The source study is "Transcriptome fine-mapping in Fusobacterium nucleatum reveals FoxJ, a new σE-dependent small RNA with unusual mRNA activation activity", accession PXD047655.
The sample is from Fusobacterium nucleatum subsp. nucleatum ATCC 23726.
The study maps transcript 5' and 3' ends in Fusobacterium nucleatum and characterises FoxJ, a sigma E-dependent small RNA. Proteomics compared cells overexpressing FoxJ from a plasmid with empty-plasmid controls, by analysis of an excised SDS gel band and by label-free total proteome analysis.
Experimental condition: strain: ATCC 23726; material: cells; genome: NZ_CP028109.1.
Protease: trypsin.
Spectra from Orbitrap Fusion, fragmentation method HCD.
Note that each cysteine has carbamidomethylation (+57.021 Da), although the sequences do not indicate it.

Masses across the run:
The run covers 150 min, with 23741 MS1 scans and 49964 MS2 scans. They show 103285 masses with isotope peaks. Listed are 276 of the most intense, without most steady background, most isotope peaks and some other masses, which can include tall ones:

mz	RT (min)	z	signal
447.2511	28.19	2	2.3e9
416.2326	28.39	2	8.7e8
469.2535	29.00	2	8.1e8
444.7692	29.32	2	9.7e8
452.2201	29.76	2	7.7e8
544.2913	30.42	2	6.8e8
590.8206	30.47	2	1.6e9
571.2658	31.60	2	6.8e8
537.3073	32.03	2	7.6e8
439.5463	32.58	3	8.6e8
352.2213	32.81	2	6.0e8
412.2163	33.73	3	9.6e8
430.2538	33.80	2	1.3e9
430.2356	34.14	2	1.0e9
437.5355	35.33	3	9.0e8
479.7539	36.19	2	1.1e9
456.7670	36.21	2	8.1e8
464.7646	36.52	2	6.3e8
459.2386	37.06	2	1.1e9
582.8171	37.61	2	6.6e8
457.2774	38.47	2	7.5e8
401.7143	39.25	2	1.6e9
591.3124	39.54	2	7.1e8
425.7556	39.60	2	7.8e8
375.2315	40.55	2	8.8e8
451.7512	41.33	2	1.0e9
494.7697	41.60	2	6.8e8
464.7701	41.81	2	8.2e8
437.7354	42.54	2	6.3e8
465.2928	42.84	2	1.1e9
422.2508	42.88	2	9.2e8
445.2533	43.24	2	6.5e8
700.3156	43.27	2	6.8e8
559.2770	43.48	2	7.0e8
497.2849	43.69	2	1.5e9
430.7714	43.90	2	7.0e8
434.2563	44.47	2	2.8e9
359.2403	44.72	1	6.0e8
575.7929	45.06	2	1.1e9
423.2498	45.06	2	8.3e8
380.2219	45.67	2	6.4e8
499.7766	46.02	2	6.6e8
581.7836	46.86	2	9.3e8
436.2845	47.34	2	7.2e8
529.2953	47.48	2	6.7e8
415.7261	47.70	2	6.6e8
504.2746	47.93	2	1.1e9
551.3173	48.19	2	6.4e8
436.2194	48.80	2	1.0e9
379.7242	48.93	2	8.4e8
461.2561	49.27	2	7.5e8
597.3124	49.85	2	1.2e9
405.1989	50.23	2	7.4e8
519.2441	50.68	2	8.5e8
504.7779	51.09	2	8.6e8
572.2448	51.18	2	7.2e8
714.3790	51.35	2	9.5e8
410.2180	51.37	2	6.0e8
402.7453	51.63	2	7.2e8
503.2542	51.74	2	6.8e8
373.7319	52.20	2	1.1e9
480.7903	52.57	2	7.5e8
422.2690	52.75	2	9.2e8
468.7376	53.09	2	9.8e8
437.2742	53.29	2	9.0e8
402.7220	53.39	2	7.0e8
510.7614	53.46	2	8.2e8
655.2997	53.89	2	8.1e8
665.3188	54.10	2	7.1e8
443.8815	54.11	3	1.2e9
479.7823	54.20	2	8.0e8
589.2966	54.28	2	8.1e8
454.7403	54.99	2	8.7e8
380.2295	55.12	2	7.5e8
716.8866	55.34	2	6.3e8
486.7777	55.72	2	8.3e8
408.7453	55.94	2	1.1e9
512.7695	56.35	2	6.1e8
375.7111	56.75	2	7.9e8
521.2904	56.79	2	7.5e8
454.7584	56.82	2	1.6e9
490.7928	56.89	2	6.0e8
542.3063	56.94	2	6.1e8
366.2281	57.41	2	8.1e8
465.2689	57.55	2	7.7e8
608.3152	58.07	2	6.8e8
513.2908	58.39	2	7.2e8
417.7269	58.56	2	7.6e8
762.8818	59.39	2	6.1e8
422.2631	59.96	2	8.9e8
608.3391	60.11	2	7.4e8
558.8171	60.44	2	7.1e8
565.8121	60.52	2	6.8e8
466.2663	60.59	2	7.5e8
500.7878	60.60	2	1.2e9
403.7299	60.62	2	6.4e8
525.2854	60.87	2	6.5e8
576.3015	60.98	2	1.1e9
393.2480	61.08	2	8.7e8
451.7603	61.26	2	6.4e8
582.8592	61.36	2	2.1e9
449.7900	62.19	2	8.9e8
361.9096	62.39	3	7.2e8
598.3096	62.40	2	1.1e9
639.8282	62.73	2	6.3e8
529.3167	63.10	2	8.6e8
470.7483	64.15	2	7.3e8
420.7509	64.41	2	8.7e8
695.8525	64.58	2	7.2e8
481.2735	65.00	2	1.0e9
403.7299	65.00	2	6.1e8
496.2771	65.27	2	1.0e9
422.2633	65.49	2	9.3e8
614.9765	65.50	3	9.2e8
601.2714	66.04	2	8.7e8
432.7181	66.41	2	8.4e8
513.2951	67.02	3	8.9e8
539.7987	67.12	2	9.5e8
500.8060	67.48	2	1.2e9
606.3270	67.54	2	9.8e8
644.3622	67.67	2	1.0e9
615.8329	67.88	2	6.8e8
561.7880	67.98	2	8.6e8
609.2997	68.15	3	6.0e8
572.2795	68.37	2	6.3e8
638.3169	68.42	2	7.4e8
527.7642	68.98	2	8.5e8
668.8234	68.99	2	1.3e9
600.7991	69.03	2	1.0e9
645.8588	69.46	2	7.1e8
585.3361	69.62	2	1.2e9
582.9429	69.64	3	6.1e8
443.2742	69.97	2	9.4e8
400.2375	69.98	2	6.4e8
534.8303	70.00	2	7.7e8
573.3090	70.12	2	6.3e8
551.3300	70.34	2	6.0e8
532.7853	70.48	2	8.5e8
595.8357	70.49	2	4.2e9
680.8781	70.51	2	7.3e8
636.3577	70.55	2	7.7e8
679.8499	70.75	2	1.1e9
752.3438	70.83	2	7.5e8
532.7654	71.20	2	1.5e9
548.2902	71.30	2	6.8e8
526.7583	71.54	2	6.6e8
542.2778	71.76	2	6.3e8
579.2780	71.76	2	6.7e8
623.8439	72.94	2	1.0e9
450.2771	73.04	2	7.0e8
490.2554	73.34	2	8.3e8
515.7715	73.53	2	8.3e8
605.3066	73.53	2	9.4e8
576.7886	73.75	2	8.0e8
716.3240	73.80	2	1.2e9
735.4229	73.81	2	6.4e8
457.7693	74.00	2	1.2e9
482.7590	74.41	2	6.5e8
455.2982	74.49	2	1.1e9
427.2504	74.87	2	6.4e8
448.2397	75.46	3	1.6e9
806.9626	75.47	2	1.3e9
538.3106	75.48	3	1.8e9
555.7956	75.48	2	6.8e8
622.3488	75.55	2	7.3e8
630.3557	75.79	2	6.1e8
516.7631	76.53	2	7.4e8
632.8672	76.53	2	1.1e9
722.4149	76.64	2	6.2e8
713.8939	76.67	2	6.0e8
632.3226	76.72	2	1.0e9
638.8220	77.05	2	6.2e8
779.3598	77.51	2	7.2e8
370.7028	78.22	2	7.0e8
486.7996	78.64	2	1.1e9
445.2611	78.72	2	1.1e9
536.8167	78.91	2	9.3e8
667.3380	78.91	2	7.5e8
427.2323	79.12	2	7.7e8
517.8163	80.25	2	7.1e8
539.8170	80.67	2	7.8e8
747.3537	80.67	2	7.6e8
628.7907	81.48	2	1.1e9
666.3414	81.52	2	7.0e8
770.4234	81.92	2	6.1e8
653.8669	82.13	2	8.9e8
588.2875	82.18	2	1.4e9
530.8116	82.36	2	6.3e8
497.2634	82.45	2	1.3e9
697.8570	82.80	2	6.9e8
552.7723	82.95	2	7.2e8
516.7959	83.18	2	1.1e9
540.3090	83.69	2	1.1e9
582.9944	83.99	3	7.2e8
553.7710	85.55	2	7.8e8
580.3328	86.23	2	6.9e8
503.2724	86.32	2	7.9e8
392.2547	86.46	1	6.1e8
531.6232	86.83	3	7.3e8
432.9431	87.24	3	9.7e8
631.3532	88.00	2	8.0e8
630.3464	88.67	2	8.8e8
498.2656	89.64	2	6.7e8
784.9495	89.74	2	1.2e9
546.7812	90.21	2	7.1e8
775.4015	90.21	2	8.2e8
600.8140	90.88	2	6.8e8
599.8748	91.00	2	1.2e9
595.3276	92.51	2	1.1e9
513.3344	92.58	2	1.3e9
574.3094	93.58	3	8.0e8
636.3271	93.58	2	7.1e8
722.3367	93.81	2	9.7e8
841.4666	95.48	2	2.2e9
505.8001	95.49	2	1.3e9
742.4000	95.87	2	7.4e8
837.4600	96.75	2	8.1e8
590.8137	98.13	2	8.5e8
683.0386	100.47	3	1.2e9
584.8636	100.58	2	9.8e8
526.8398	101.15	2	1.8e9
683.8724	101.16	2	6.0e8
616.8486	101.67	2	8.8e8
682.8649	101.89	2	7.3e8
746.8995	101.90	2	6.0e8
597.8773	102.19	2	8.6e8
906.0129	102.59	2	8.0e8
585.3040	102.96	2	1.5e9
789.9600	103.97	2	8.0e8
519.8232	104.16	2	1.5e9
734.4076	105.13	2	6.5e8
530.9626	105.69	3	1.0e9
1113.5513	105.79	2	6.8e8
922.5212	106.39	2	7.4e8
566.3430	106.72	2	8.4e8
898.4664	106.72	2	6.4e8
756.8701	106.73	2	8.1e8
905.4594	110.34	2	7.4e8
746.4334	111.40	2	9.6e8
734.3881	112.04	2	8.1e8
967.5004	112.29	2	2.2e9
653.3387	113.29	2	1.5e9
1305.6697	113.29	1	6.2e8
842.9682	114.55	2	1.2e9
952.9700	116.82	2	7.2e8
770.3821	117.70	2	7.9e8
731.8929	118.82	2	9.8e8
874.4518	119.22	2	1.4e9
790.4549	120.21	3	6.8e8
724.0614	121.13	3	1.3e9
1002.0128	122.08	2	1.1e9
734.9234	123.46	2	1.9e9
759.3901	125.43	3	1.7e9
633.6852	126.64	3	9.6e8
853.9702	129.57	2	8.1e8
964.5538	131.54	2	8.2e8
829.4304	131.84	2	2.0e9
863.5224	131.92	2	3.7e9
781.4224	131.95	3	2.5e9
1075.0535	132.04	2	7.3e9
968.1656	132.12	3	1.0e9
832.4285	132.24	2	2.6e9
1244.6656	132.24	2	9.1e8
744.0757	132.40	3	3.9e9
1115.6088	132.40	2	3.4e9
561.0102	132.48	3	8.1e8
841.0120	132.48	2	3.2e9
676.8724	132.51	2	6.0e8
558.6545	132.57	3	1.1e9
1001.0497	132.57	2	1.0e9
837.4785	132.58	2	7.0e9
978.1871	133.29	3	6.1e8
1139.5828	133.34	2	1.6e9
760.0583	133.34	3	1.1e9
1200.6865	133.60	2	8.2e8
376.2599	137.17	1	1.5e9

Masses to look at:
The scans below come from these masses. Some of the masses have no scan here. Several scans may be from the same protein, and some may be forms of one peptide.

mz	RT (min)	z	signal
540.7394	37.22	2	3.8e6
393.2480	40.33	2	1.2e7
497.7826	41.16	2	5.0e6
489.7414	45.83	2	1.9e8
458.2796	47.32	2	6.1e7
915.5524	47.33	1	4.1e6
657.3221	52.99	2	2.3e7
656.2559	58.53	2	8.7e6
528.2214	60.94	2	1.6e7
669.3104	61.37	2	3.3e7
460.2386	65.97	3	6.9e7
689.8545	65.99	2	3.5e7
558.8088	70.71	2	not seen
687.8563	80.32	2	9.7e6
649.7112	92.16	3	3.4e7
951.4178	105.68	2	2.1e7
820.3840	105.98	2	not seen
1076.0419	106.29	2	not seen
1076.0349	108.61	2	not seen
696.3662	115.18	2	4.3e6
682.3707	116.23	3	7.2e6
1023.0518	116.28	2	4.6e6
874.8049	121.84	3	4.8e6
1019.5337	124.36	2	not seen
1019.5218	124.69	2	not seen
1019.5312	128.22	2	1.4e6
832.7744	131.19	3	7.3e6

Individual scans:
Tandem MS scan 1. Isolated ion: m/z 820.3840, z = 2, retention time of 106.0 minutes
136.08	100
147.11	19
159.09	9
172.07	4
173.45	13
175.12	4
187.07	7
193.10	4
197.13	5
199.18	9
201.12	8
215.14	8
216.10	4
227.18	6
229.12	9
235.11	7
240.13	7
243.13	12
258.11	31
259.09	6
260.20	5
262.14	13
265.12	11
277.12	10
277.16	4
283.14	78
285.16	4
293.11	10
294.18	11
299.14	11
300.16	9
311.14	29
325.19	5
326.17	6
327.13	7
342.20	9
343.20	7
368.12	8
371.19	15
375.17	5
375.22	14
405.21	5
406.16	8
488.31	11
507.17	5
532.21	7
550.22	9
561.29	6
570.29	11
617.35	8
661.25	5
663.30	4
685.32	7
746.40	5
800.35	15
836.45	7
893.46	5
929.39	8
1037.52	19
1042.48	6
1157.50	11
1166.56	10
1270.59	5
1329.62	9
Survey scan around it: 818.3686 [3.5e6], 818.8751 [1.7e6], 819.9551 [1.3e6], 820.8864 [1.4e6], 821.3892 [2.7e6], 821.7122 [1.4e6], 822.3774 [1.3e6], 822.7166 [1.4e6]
Peaks accounted for: 147.11 -> y1; 262.14 -> y2; 375.22 -> y3; 488.31 -> y4; 617.35 -> y5; 746.40 -> y6; 893.46 -> y7; 1037.52 -> y9; 1166.56 -> y10; 1329.62 -> y11; 311.14 -> b2; 283.14 -> a2; 187.07 -> int. EG; 199.18 -> int. IL-CO; 201.12 -> int. LD-CO; 215.14 -> int. EI-CO; 227.18 -> int. IL; 229.12 -> int. LD; 235.11 -> int. SF; 243.13 -> int. EI; 259.09 -> int. EE; 265.12 -> int. YE-CO; 277.12 -> int. FE; 293.11 -> int. YE; 299.14 -> int. YY-CO; 327.13 -> int. YY; 342.20 -> int. ILD; 406.16 -> int. FEE; 136.08 -> immonium Y
Call: FYYEGSFEEILDK (99%)
Protein: S-adenosylmethionine:tRNA ribosyltransferase-isomerase (queA, Q8R620)

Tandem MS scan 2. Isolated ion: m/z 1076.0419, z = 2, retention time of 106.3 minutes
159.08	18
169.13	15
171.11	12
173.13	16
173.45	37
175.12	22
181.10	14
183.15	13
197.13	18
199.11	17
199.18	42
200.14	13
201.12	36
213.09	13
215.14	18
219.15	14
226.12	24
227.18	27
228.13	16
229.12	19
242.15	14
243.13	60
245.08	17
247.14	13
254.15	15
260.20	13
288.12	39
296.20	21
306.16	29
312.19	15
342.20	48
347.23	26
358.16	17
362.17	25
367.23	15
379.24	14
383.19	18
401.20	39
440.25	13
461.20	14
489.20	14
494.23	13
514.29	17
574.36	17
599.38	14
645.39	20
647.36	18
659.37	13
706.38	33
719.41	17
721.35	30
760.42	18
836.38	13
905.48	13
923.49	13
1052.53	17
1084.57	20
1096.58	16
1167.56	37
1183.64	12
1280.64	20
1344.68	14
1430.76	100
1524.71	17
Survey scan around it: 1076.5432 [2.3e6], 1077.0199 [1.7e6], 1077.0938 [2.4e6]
Peaks accounted for: 260.20 -> y2; 347.23 -> y3; 574.36 -> y5; 645.39 -> y6; 760.42 -> y7; 923.49 -> y8; 1052.53 -> y9; 1167.56 -> y10; 1280.64 -> y11; 1524.71 -> y13; 227.18 -> b2; 514.29 -> b5; 905.48 -> y8-H2O; 296.20 -> b3-H2O; 367.23 -> b4-H2O; 199.18 -> a2; 288.12 -> int. SAE; 358.16 -> int. EID; 401.20 -> int. LSAE
Call: ILSAEIDEIDEYDANLSLK (99%)
Protein: Type III pantothenate kinase (coaX, Q8RFE4)

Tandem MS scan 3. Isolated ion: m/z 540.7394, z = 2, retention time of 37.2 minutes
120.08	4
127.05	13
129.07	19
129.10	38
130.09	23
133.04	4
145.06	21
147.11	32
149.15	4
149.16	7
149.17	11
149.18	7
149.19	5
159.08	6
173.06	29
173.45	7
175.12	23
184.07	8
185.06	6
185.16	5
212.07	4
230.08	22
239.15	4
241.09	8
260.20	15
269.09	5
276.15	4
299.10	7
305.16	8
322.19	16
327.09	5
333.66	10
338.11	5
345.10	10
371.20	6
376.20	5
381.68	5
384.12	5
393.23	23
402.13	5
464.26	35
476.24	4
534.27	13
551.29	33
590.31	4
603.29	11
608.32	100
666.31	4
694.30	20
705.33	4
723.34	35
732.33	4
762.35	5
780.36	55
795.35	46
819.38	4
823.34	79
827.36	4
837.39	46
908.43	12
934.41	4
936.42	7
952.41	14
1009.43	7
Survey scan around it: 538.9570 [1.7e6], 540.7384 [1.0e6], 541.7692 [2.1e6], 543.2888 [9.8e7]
Peaks accounted for: 175.12 -> y1; 322.19 -> y2; 393.23 -> y3; 464.26 -> y4; 551.29 -> y5; 608.32 -> y6; 723.34 -> y7; 780.36 -> y8; 837.39 -> y9; 952.41 -> y10; 1009.43 -> y11; 129.07 -> b2; 305.16 -> y2-NH3; 376.20 -> y3-NH3; 534.27 -> y5-NH3; 590.31 -> y6-H2O; 705.33 -> y7-H2O; 762.35 -> y8-H2O; 381.68 -> y8-H2O^2+; 819.38 -> y9-H2O; 934.41 -> y10-H2O; 127.05 -> int. GS-H2O; 145.06 -> int. GS; 159.08 -> int. SA; 173.06 -> int. GN(deam); 230.08 -> int. GN(deam)G; 345.10 -> int. N(deam)GGD; 120.08 -> immonium F
Call: AGN(deam)GGDGSAAFR (99%)
Protein: GTPase Obg (obg, Q8RHS8)

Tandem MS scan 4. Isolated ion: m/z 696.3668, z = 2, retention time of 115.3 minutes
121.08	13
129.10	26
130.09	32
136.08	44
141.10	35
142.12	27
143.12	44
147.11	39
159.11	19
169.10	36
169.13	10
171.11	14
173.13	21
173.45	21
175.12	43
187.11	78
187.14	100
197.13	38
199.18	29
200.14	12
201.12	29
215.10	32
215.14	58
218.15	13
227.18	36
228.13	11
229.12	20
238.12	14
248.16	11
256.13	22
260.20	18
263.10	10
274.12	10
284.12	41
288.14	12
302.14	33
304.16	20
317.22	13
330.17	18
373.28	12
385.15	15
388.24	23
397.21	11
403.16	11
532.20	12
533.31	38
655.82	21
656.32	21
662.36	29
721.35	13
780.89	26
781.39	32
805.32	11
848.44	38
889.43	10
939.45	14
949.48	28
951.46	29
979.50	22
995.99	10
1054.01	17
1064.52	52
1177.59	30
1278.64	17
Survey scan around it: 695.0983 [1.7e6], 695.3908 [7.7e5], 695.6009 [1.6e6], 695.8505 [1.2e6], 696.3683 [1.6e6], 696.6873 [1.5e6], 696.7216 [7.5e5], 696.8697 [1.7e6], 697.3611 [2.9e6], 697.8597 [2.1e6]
Peaks accounted for: 147.11 -> y1; 260.20 -> y2; 373.28 -> y3; 533.31 -> y4; 662.36 -> y5; 949.48 -> y7; 1064.52 -> y8; 1177.59 -> y9; 1278.64 -> y10; 215.14 -> b2; 129.10 -> y1-H2O; 130.09 -> y1-NH3; 197.13 -> b2-H2O; 187.14 -> a2; 330.17 -> int. TLD; 385.15 -> int. DTW-H2O; 403.16 -> int. DTW
Call: ITLDTWECLLK (99%)
Protein: S-adenosylmethionine:tRNA ribosyltransferase-isomerase (queA, Q8R620)

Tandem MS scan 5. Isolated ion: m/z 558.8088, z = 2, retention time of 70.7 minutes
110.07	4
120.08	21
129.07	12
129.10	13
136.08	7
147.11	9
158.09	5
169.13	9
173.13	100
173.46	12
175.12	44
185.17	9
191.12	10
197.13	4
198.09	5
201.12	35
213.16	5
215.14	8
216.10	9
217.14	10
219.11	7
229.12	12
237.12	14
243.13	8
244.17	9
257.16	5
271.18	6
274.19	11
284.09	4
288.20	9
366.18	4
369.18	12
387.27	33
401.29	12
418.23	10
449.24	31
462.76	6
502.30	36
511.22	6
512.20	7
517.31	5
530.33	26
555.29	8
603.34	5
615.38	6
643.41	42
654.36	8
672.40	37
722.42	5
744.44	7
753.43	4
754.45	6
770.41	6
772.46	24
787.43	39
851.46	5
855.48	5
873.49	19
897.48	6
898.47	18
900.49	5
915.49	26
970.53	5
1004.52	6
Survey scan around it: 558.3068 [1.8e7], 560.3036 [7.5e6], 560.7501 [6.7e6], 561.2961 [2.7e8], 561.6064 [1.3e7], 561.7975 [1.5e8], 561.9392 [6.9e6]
Peaks accounted for: 175.12 -> y1; 288.20 -> y2; 401.29 -> y3; 530.33 -> y4; 643.41 -> y5; 772.46 -> y6; 129.07 -> b2; 158.09 -> y1-NH3; 271.18 -> y2-NH3; 754.45 -> y6-H2O; 970.53 -> y8-NH3
Call: GANTEIELIR as its M+1 isotope (90%)
Protein: DNA polymerase III, beta subunit (dnaN, D5RAM5)

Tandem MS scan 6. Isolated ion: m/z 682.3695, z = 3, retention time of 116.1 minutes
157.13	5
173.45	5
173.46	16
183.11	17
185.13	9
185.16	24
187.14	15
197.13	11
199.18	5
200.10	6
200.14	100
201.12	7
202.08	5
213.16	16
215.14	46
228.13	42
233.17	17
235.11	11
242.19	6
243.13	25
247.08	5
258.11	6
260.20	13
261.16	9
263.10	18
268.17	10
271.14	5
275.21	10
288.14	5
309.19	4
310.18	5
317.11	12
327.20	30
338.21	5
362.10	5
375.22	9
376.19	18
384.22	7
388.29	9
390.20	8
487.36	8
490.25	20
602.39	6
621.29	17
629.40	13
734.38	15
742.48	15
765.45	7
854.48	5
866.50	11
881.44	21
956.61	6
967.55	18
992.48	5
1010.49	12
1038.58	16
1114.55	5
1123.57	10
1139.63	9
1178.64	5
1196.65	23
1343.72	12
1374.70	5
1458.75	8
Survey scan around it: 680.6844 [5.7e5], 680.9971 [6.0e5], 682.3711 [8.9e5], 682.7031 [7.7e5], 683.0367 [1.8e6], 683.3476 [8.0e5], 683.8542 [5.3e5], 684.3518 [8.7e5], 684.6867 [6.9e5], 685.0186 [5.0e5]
Peaks accounted for: 275.21 -> y2; 388.29 -> y3; 487.36 -> y4; 602.39 -> y5; 765.45 -> y6; 866.50 -> y7; 967.55 -> y8; 1038.58 -> y9; 1139.63 -> y10; 1196.65 -> y11; 1343.72 -> y12; 1458.75 -> y13; 228.13 -> b2; 327.20 -> b3; 1178.64 -> y11-H2O; 309.19 -> b3-H2O; 310.18 -> b3-NH3; 200.14 -> a2; 376.19 -> int. IFD
Call: NLVIFDFGTATTYDVLKK (99%)
Protein: Type III pantothenate kinase (coaX, Q8RFE4)

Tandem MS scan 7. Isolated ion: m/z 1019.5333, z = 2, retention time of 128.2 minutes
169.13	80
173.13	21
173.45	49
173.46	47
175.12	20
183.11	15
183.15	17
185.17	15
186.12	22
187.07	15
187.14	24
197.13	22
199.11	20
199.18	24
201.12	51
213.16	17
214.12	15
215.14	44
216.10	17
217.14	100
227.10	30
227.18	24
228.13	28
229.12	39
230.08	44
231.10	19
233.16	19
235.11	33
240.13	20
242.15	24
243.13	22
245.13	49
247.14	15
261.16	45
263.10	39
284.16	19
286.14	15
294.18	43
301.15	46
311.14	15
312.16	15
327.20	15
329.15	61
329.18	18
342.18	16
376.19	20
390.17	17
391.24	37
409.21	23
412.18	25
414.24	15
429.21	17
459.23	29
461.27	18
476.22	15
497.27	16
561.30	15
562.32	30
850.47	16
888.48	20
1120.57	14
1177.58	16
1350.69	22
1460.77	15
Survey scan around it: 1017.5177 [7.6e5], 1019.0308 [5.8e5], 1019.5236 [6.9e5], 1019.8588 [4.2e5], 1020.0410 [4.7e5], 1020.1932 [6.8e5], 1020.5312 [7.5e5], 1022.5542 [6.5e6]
Peaks accounted for: 294.18 -> y2; 409.21 -> y3; 850.47 -> y7; 1350.69 -> y12; 230.08 -> b3; 329.15 -> b4; 311.14 -> b4-H2O; 301.15 -> a4
Call: GGDVIFVADSNINTLIDFK (40%); alternatively GGDVVFIADSNINTLIDFK (35%)
More than one peptide fits the precursor and some of the fragments.
Protein: GTPase Obg (obg, Q8RHS8), if the peptide is right

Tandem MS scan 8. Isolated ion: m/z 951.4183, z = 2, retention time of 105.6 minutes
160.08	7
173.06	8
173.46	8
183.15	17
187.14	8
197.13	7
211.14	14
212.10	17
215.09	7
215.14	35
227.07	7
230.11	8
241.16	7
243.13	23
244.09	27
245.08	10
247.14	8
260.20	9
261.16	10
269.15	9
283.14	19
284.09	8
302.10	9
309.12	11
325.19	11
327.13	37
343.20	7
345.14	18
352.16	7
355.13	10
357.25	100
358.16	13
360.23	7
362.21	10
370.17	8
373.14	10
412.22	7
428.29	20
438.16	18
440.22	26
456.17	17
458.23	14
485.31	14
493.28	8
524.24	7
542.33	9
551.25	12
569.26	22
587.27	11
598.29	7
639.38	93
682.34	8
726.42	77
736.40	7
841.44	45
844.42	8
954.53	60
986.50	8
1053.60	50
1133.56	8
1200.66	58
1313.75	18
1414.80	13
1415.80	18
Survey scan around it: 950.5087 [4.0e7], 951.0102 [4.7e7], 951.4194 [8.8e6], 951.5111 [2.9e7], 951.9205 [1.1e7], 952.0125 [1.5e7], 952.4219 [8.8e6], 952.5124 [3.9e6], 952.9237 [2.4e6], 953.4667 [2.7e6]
Peaks accounted for: 736.40 -> y6; 986.50 -> y8; 1133.56 -> y9; 215.09 -> b2-H2O
Call: MTEDEYFSYFNNITK (60%)
Protein: Type III pantothenate kinase (coaX, Q8RFE4), if the peptide is right
Probably mixed in: LEDGATLFVLDSPGGAPIK, 2+, precursor 950.51. Ions: 243.13 -> b2; 260.20 -> y2; 357.25 -> y3; 358.16 -> b3; 428.29 -> y4; 485.31 -> y5; 542.33 -> y6; 639.38 -> y7; 726.42 -> y8; 841.44 -> y9; 954.53 -> y10; 1053.60 -> y11; 1200.66 -> y12; 1313.75 -> y13; 1414.80 -> y14

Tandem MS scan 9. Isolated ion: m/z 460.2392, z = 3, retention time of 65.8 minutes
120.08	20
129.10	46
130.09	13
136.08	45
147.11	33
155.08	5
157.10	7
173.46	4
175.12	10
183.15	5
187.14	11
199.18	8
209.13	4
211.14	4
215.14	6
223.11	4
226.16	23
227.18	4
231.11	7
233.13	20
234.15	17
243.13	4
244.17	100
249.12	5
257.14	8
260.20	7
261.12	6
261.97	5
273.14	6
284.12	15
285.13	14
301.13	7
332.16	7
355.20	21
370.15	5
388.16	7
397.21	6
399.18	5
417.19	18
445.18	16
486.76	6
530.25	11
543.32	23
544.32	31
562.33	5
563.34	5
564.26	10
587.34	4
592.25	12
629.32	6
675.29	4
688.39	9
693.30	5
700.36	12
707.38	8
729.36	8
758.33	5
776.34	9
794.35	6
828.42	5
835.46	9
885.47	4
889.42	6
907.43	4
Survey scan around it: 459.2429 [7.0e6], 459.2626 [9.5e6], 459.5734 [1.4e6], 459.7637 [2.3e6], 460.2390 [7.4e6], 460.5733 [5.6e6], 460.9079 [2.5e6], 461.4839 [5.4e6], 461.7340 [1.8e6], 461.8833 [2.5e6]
Peaks accounted for: 147.11 -> y1; 244.17 -> y2; 587.34 -> y5; 688.39 -> y6; 835.46 -> y7; 486.76 -> y8^2+; 157.10 -> b2; 130.09 -> y1-NH3; 226.16 -> y2-H2O; 355.20 -> y3-H2O; 129.10 -> a2; 187.14 -> int. TL-CO; 215.14 -> int. TL; 231.11 -> int. FT-H2O; 243.13 -> int. LE; 249.12 -> int. FT; 257.14 -> int. HF-CO; 273.14 -> int. YH-CO; 285.13 -> int. HF; 301.13 -> int. YH; 370.15 -> int. SYH-H2O; 388.16 -> int. SYH; 445.18 -> int. GSYH; 120.08 -> immonium F; 136.08 -> immonium Y
Call: VGSYHFTTLEPK (99%)
Protein: GTPase Obg (obg, Q8RHS8)

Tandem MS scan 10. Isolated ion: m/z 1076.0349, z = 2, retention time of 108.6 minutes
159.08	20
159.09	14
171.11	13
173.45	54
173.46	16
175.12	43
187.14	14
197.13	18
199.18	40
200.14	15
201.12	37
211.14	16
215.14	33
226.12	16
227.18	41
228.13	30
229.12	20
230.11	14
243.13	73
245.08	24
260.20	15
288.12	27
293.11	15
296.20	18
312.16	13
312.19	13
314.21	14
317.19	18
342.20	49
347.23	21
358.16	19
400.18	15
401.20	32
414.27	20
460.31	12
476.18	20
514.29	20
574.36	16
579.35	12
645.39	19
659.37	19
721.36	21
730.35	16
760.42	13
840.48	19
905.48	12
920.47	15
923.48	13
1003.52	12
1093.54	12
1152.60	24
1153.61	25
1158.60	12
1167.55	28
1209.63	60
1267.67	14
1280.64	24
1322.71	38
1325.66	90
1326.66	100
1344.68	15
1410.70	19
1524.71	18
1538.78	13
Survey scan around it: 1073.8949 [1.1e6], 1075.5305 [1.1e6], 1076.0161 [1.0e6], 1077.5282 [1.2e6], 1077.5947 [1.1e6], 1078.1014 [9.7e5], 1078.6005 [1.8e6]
The same precursor as scan 2, but 2 min later. Recurring here: scan 2's y3, y5, y6, y7, y8, y10, y11 and y13.
Peaks accounted for: 260.20 -> y2; 347.23 -> y3; 460.31 -> y4; 574.36 -> y5; 645.39 -> y6; 760.42 -> y7; 923.48 -> y8; 1167.55 -> y10; 1280.64 -> y11; 1524.71 -> y13; 227.18 -> b2; 314.21 -> b3; 514.29 -> b5; 905.48 -> y8-H2O; 296.20 -> b3-H2O; 199.18 -> a2; 288.12 -> int. SAE; 358.16 -> int. EID; 401.20 -> int. LSAE
Call: ILSAEIDEIDEYDANLSLK (99%)
Protein: Type III pantothenate kinase (coaX, Q8RFE4)

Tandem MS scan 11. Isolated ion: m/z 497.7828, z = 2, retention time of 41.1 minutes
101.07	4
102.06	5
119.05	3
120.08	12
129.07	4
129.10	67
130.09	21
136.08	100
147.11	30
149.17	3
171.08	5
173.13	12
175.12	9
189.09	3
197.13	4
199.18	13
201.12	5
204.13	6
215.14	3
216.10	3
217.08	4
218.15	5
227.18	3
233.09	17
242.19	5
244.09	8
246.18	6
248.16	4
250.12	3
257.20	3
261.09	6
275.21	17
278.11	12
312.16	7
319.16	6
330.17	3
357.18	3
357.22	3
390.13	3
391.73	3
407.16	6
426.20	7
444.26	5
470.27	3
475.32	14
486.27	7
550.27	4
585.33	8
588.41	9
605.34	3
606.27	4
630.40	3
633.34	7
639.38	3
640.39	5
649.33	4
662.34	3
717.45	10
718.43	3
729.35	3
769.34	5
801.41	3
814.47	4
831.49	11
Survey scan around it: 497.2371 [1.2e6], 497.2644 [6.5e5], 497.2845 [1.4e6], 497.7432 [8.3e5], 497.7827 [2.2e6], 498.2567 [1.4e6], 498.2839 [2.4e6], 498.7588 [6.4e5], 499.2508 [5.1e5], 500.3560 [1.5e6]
Peaks accounted for: 147.11 -> y1; 275.21 -> y2; 475.32 -> y4; 588.41 -> y5; 717.45 -> y6; 831.49 -> y7; 278.11 -> b2; 407.16 -> b3; 129.10 -> y1-H2O; 130.09 -> y1-NH3; 257.20 -> y2-H2O; 814.47 -> y7-NH3; 261.09 -> b2-NH3; 390.13 -> b3-NH3; 250.12 -> a2; 173.13 -> int. IS-CO; 201.12 -> int. IS; 216.10 -> int. NE-CO; 242.19 -> int. IK; 244.09 -> int. NE; 312.16 -> int. EIS-H2O; 330.17 -> int. EIS; 357.18 -> int. NEI; 102.06 -> immonium E; 136.08 -> immonium Y
Call: YNEISIKK (99%)
Protein: Type III pantothenate kinase (coaX, Q8RFE4)

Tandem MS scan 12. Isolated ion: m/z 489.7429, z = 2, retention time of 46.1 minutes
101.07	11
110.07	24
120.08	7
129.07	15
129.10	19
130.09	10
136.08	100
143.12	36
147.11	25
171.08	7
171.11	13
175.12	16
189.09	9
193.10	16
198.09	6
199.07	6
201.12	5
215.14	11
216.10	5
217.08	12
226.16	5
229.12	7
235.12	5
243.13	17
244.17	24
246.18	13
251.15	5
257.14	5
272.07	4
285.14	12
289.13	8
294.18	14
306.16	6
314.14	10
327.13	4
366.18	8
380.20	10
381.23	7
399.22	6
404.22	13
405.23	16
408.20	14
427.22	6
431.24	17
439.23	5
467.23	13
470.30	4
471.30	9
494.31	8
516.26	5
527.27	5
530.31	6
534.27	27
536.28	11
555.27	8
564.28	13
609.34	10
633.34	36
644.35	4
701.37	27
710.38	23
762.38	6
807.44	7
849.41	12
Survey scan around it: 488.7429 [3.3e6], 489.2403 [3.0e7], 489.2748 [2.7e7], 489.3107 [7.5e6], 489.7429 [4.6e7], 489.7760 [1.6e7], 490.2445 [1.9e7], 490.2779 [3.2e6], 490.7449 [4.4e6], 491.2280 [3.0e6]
Peaks accounted for: 147.11 -> y1; 294.18 -> y2; 431.24 -> y3; 530.31 -> y4; 644.35 -> y5; 701.37 -> y6; 129.10 -> y1-H2O; 130.09 -> y1-NH3; 408.20 -> int. GNVH; 110.07 -> immonium H; 120.08 -> immonium F; 136.08 -> immonium Y
Call: GGYGNVHFK (98%)
Protein: GTPase Obg (obg, Q8RHS8)
Probably mixed in: GASEVEVMR, 2+, precursor 489.24. Ions: 129.07 -> b2; 175.12 -> y1; 216.10 -> b3; 306.16 -> y2; 405.23 -> y3; 534.27 -> y4; 633.34 -> y5; 762.38 -> y6; 849.41 -> y7

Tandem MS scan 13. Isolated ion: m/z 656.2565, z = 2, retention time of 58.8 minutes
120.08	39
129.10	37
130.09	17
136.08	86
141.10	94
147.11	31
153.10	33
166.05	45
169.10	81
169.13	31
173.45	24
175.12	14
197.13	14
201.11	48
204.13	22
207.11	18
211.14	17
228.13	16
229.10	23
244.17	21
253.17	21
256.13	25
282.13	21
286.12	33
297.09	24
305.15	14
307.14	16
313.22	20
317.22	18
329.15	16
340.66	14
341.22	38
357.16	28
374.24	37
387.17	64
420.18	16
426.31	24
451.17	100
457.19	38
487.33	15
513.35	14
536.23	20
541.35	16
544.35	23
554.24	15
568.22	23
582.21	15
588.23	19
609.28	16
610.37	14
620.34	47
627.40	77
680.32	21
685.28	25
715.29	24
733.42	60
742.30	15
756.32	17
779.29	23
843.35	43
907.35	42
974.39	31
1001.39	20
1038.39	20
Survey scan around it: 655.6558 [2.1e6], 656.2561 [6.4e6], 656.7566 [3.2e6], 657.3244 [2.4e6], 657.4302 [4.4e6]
Peaks accounted for: none
Call: none found

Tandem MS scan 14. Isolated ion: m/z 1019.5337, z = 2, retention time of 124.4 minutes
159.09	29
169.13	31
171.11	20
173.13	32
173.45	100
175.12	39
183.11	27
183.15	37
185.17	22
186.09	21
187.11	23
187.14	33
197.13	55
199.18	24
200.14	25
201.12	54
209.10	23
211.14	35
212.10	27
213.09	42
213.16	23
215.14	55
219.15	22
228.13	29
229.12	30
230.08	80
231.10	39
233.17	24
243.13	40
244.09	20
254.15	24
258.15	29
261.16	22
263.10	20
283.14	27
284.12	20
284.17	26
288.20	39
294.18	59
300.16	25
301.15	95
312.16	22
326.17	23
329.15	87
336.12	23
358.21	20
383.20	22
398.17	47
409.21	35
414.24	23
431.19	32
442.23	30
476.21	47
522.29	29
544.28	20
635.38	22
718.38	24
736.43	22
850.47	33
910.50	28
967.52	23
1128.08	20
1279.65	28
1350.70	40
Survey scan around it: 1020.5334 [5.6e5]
Peaks accounted for: 294.18 -> y2; 409.21 -> y3; 522.29 -> y4; 635.38 -> y5; 736.43 -> y6; 850.47 -> y7; 1279.65 -> y11; 1350.70 -> y12; 230.08 -> b3; 329.15 -> b4; 301.15 -> a4; 300.16 -> int. IAD
Call: GGDVVFIADSNINTLIDFK (50%); alternatively GGDVIFVADSNINTLIDFK (35%)
More than one peptide fits the precursor and some of the fragments.

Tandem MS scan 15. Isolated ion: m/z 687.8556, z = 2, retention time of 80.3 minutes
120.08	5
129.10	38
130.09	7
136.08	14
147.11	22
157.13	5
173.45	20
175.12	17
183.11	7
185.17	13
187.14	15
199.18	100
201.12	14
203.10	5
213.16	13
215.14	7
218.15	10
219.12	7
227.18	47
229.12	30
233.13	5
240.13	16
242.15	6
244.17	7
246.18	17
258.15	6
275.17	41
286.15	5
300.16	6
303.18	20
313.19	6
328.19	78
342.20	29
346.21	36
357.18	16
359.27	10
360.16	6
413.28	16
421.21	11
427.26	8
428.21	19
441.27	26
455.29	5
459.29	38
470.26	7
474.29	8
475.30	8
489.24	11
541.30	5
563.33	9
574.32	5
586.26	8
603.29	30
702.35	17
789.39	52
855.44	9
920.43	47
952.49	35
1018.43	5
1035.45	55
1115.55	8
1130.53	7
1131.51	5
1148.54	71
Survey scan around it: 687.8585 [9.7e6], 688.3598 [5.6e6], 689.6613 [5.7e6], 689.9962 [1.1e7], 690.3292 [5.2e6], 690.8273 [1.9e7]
Peaks accounted for: 175.12 -> y1; 303.18 -> y2; 489.24 -> y4; 603.29 -> y5; 702.35 -> y6; 789.39 -> y7; 920.43 -> y8; 1035.45 -> y9; 1148.54 -> y10; 227.18 -> b2; 455.29 -> b4; 286.15 -> y2-NH3; 586.26 -> y5-NH3; 1018.43 -> y9-NH3; 1130.53 -> y10-H2O; 1131.51 -> y10-NH3; 199.18 -> a2; 201.12 -> int. LD-CO; 229.12 -> int. LD; 342.20 -> int. ILD; 360.16 -> int. LDM
Call: LILDMSVNGEQR (99%)
Protein: GTPase Obg (obg, Q8RHS8)

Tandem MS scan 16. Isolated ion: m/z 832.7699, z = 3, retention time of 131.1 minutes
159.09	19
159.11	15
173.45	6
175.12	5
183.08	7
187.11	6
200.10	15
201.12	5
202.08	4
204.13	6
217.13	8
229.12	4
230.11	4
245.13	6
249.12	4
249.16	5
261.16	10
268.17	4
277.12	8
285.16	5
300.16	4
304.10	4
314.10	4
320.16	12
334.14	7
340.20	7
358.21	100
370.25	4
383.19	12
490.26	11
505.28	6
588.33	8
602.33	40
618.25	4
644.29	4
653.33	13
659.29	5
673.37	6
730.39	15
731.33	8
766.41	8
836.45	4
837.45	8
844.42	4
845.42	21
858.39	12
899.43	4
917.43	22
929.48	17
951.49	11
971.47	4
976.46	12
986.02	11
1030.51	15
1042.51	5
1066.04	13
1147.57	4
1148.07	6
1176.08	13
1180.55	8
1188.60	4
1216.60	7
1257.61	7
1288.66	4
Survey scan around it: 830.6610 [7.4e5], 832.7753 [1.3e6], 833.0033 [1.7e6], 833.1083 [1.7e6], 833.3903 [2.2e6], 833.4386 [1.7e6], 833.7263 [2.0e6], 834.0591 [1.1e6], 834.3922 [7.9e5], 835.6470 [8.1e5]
Peaks accounted for: 653.33 -> y6; 766.41 -> y7; 837.45 -> y8; 951.49 -> y9; 320.16 -> b3; 490.26 -> b5; 201.12 -> y2-NH3
Call: GVYIGGGILPGIDMSINALYGNTAK as its M+2 isotope (85%); alternatively GVYIGGGILPGIDMSIN(deam)ALYGNTAK as its M+1 isotope (5%)
A deamidated peptide is hard to tell from a heavier isotope of the unmodified one.
Protein: Type III pantothenate kinase (coaX, Q8RFE4)

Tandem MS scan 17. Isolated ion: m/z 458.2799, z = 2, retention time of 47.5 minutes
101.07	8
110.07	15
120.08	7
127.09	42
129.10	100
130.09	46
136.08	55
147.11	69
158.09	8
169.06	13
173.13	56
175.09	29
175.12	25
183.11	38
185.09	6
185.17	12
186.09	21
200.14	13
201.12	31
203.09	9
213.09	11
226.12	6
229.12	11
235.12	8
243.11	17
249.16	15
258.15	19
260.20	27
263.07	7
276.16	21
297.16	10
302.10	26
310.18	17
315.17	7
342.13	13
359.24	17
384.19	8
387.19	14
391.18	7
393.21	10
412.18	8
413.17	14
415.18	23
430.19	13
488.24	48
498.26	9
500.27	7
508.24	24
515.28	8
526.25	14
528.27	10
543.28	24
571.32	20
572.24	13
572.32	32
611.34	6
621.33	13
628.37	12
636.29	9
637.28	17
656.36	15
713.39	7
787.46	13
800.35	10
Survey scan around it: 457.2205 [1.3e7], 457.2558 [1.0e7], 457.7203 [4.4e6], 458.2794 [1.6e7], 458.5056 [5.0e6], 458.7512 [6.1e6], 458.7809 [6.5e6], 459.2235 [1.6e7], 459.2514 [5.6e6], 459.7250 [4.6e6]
Peaks accounted for: 147.11 -> y1; 260.20 -> y2; 787.46 -> y7; 315.17 -> b3; 430.19 -> b4; 543.28 -> b5; 656.36 -> b6; 129.10 -> y1-H2O; 130.09 -> y1-NH3; 297.16 -> b3-H2O; 412.18 -> b4-H2O; 413.17 -> b4-NH3; 526.25 -> b5-NH3; 515.28 -> a5; 628.37 -> a6; 302.10 -> int. GED; 415.18 -> int. GEDL
Call: KGEDLIIK (99%)
Protein: GTPase Obg (obg, Q8RHS8)

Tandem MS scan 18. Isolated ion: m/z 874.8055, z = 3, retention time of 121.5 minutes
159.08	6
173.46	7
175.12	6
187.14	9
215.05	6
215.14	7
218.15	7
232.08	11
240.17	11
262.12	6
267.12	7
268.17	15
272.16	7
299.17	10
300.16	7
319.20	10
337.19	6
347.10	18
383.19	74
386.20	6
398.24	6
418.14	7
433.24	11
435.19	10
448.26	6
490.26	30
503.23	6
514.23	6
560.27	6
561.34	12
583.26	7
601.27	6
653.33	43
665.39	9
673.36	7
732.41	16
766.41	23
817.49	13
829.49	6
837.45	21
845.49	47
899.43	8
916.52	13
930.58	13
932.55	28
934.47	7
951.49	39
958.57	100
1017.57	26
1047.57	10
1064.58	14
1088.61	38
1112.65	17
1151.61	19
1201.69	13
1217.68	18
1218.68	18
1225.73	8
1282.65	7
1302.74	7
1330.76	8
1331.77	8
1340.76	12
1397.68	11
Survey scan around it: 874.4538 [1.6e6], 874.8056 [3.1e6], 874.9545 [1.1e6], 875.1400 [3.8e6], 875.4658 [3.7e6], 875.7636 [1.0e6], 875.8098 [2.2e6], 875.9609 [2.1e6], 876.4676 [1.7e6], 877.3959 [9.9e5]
Peaks accounted for: 218.15 -> y2; 319.20 -> y3; 433.24 -> y4; 490.26 -> y5; 653.33 -> y6; 766.41 -> y7; 837.45 -> y8; 951.49 -> y9; 1064.58 -> y10; 1151.61 -> y11; 1282.65 -> y12; 1397.68 -> y13; 448.26 -> b4; 561.34 -> b5; 732.41 -> b8; 845.49 -> b9; 958.57 -> b10; 1112.65 -> b12; 1225.73 -> b13; 1340.76 -> b14; 934.47 -> y9-NH3; 268.17 -> b3-NH3; 817.49 -> a9; 930.58 -> a10; 299.17 -> int. INA; 383.19 -> int. PGID; 386.20 -> int. SINA; 514.23 -> int. PGIDM; 601.27 -> int. PGIDMS
Call: KGVYIGGGILPGIDMSINALYGNTAK (99%)
Protein: Type III pantothenate kinase (coaX, Q8RFE4)
Probably mixed in: FGGADTLATSNTIAAAIR, 2+, precursor 875.46. Ions: 175.12 -> y1; 262.12 -> b3; 829.49 -> y8; 916.52 -> y9; 1017.57 -> y10; 1088.61 -> y11; 1201.69 -> y12; 1302.74 -> y13

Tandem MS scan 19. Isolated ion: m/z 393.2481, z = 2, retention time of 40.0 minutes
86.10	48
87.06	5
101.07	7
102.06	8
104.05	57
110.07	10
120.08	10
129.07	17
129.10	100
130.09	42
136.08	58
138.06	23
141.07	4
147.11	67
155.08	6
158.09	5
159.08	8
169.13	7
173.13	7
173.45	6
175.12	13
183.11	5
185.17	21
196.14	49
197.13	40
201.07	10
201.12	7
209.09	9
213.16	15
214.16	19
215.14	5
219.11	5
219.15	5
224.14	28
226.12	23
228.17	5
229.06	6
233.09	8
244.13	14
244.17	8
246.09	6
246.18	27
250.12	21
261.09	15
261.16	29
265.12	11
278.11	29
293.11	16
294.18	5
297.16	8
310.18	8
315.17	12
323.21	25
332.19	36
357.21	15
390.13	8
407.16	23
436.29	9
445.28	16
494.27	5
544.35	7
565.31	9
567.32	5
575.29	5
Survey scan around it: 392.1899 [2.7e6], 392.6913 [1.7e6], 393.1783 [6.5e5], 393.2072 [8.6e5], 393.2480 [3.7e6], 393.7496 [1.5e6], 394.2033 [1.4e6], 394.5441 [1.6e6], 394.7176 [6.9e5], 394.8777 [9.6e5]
Peaks accounted for: 147.11 -> y1; 261.16 -> y2; 332.19 -> y3; 445.28 -> y4; 544.35 -> y5; 129.10 -> y1-H2O; 130.09 -> y1-NH3; 244.13 -> y2-NH3; 315.17 -> y3-NH3; 224.14 -> b2-H2O; 323.21 -> b3-H2O; 436.29 -> b4-H2O; 101.07 -> a1; 214.16 -> a2; 86.10 -> immonium L/I; 87.06 -> immonium N
Call: QIVIANK (99%)
Protein: GTPase Obg (obg, Q8RHS8)

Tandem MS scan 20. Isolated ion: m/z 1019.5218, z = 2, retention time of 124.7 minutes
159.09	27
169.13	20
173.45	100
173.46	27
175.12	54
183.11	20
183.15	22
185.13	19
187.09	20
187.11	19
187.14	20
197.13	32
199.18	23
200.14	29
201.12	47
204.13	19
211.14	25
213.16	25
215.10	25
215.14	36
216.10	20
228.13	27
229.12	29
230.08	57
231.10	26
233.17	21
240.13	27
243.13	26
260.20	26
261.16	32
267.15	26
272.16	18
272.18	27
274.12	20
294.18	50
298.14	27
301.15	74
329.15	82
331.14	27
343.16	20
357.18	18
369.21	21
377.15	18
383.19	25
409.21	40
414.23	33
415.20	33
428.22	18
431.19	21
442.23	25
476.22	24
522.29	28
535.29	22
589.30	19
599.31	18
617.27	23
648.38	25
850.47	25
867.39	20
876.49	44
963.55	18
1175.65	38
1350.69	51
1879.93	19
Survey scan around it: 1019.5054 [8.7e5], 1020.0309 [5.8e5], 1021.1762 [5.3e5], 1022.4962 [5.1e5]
Peaks accounted for: 294.18 -> y2; 409.21 -> y3; 522.29 -> y4; 850.47 -> y7; 963.55 -> y8; 1350.69 -> y12; 230.08 -> b3; 329.15 -> b4; 442.23 -> b5; 589.30 -> b6; 301.15 -> a4; 414.23 -> a5
Call: GGDVIFVADSNINTLIDFK (55%); alternatively GGDVVFIADSNINTLIDFK (35%)
More than one peptide fits the precursor and some of the fragments.
Protein: GTPase Obg (obg, Q8RHS8), if the peptide is right

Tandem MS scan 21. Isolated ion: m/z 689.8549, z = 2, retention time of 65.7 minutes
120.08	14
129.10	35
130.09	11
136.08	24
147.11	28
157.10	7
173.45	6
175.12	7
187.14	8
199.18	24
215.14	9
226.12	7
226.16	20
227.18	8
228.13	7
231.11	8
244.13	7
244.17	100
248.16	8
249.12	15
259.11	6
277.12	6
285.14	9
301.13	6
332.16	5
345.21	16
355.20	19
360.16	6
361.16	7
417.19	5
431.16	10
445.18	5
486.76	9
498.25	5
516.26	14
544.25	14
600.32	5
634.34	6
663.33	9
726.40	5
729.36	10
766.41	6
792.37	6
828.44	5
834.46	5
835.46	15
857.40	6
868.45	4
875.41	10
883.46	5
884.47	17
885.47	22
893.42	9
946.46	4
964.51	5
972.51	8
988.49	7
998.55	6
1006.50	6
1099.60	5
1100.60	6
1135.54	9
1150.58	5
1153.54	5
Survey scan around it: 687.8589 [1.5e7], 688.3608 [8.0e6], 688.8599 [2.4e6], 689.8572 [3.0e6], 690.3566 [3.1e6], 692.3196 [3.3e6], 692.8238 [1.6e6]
The same neutral mass as scan 9, in a different charge state and at about the same time. Recurring here: that scan's b2, y1, y2, y7 and y8^2+.
Peaks accounted for: 147.11 -> y1; 244.17 -> y2; 835.46 -> y7; 972.51 -> y8; 486.76 -> y8^2+; 157.10 -> b2; 244.13 -> b3; 544.25 -> b5; 792.37 -> b7; 893.42 -> b8; 1006.50 -> b9; 1135.54 -> b10; 130.09 -> y1-NH3; 226.16 -> y2-H2O; 355.20 -> y3-H2O; 226.12 -> b3-H2O; 875.41 -> b8-H2O; 988.49 -> b9-H2O; 129.10 -> a2; 516.26 -> a5; 187.14 -> int. TL-CO; 215.14 -> int. TL; 231.11 -> int. FT-H2O; 249.12 -> int. FT; 285.14 -> int. HF; 301.13 -> int. YH; 445.18 -> int. GSYH; 120.08 -> immonium F; 136.08 -> immonium Y
Call: VGSYHFTTLEPK (99%)
Protein: GTPase Obg (obg, Q8RHS8)

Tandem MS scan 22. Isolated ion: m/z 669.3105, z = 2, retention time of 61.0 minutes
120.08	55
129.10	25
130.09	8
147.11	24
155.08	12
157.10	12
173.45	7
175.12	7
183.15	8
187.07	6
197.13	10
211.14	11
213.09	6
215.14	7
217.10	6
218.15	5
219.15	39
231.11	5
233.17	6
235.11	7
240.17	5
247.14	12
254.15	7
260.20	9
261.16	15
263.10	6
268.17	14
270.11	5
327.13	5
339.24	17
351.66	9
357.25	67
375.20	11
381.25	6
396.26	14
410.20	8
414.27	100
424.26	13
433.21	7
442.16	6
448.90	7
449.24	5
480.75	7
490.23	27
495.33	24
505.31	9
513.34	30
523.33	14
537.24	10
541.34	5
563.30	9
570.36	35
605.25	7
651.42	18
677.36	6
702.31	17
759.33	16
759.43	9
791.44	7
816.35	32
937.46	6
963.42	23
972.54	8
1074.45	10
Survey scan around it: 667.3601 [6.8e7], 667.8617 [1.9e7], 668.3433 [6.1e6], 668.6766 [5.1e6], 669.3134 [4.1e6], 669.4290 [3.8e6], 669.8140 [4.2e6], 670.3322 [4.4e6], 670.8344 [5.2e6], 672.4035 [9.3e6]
Peaks accounted for: 147.11 -> y1; 261.16 -> y3; 433.21 -> y5; 490.23 -> y6; 605.25 -> y7; 702.31 -> y8; 351.66 -> y8^2+; 759.33 -> y9; 816.35 -> y10; 963.42 -> y11; 247.14 -> b2; 375.20 -> b3; 129.10 -> y1-H2O; 130.09 -> y1-NH3; 1074.45 -> y12-NH3; 537.24 -> y12-H2O^2+; 219.15 -> a2; 270.11 -> int. GPD; 327.13 -> int. GGPD; 442.16 -> int. PDGGD; 120.08 -> immonium F
Call: FVQFGGPDGGDGGK (99%)
Protein: GTPase Obg (obg, Q8RHS8)

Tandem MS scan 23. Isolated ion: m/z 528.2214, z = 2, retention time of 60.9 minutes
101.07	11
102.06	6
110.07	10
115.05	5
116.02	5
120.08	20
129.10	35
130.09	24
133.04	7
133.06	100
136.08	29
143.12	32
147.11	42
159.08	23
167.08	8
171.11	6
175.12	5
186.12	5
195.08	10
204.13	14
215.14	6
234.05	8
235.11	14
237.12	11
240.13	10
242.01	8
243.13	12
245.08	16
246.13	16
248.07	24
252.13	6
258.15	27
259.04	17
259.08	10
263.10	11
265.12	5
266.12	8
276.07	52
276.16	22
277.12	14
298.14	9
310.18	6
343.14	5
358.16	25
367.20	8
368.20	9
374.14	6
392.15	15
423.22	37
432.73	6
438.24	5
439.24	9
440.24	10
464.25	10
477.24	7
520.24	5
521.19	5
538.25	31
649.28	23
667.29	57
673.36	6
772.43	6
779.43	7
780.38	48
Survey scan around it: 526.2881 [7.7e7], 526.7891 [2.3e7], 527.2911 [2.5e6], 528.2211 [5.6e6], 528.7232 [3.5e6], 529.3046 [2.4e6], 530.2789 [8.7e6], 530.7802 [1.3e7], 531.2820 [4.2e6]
Peaks accounted for: 147.11 -> y1; 276.16 -> y2; 423.22 -> y3; 538.25 -> y4; 667.29 -> y5; 780.38 -> y6; 276.07 -> b2; 129.10 -> y1-H2O; 130.09 -> y1-NH3; 258.15 -> y2-H2O; 520.24 -> y4-H2O; 649.28 -> y5-H2O; 248.07 -> a2; 358.16 -> int. IED; 374.14 -> int. EDF-H2O; 392.15 -> int. EDF; 521.19 -> int. EDFE; 102.06 -> immonium E; 120.08 -> immonium F; 133.04 -> immonium C(cam)
Call: DCIEDFEK (99%)
Protein: GTPase Obg (obg, Q8RHS8)

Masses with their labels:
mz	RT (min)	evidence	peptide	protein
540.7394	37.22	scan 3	AGN(deam)GGDGSAAFR	obg
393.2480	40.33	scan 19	QIVIANK	obg
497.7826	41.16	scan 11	YNEISIKK	coaX
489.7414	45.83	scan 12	GGYGNVHFK	obg
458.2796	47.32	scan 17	KGEDLIIK	obg
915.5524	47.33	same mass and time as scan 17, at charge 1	KGEDLIIK	obg
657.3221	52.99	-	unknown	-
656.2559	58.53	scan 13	unknown	-
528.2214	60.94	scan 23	DCIEDFEK	obg
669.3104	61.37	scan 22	FVQFGGPDGGDGGK	obg
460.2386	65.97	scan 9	VGSYHFTTLEPK	obg
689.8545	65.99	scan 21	VGSYHFTTLEPK	obg
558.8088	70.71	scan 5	GANTEIELIR as its M+1 isotope	dnaN
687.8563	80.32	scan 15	LILDMSVNGEQR	obg
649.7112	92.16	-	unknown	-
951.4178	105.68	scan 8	MTEDEYFSYFNNITK (uncertain)	coaX, if the peptide is right
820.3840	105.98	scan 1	FYYEGSFEEILDK	queA
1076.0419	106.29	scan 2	ILSAEIDEIDEYDANLSLK	coaX
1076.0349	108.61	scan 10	ILSAEIDEIDEYDANLSLK	coaX
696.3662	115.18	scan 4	ITLDTWECLLK	queA
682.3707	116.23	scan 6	NLVIFDFGTATTYDVLKK	coaX
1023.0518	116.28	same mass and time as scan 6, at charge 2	NLVIFDFGTATTYDVLKK	coaX
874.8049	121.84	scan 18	KGVYIGGGILPGIDMSINALYGNTAK	coaX
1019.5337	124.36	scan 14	GGDVVFIADSNINTLIDFK (uncertain)	-
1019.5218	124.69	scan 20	GGDVIFVADSNINTLIDFK (uncertain)	obg, if the peptide is right
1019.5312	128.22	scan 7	GGDVIFVADSNINTLIDFK (only a guess)	obg, if the peptide is right
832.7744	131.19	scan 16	GVYIGGGILPGIDMSINALYGNTAK as its M+2 isotope	coaX

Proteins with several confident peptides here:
- Scans 1 and 4: 2 peptides of S-adenosylmethionine:tRNA ribosyltransferase-isomerase (queA, Q8R620). These scans cover residues 96-106 and 142-154 of its 351 residues.
- Scans 2, 6, 10, 11, 16 and 18: 5 peptides of Type III pantothenate kinase (coaX, Q8RFE4). These scans cover residues 50-57, 127-169 and 228-246 of its 256 residues. Scan 8 may belong here too.
- Scans 3, 9, 12, 15, 17, 19, 21, 22 and 23: 8 peptides of GTPase Obg (obg, Q8RHS8). These scans cover residues 12-23, 27-40, 81-88, 103-114, 122-130, 185-196, 253-260 and 277-283 of its 428 residues. Scans 7 and 20 may belong here too.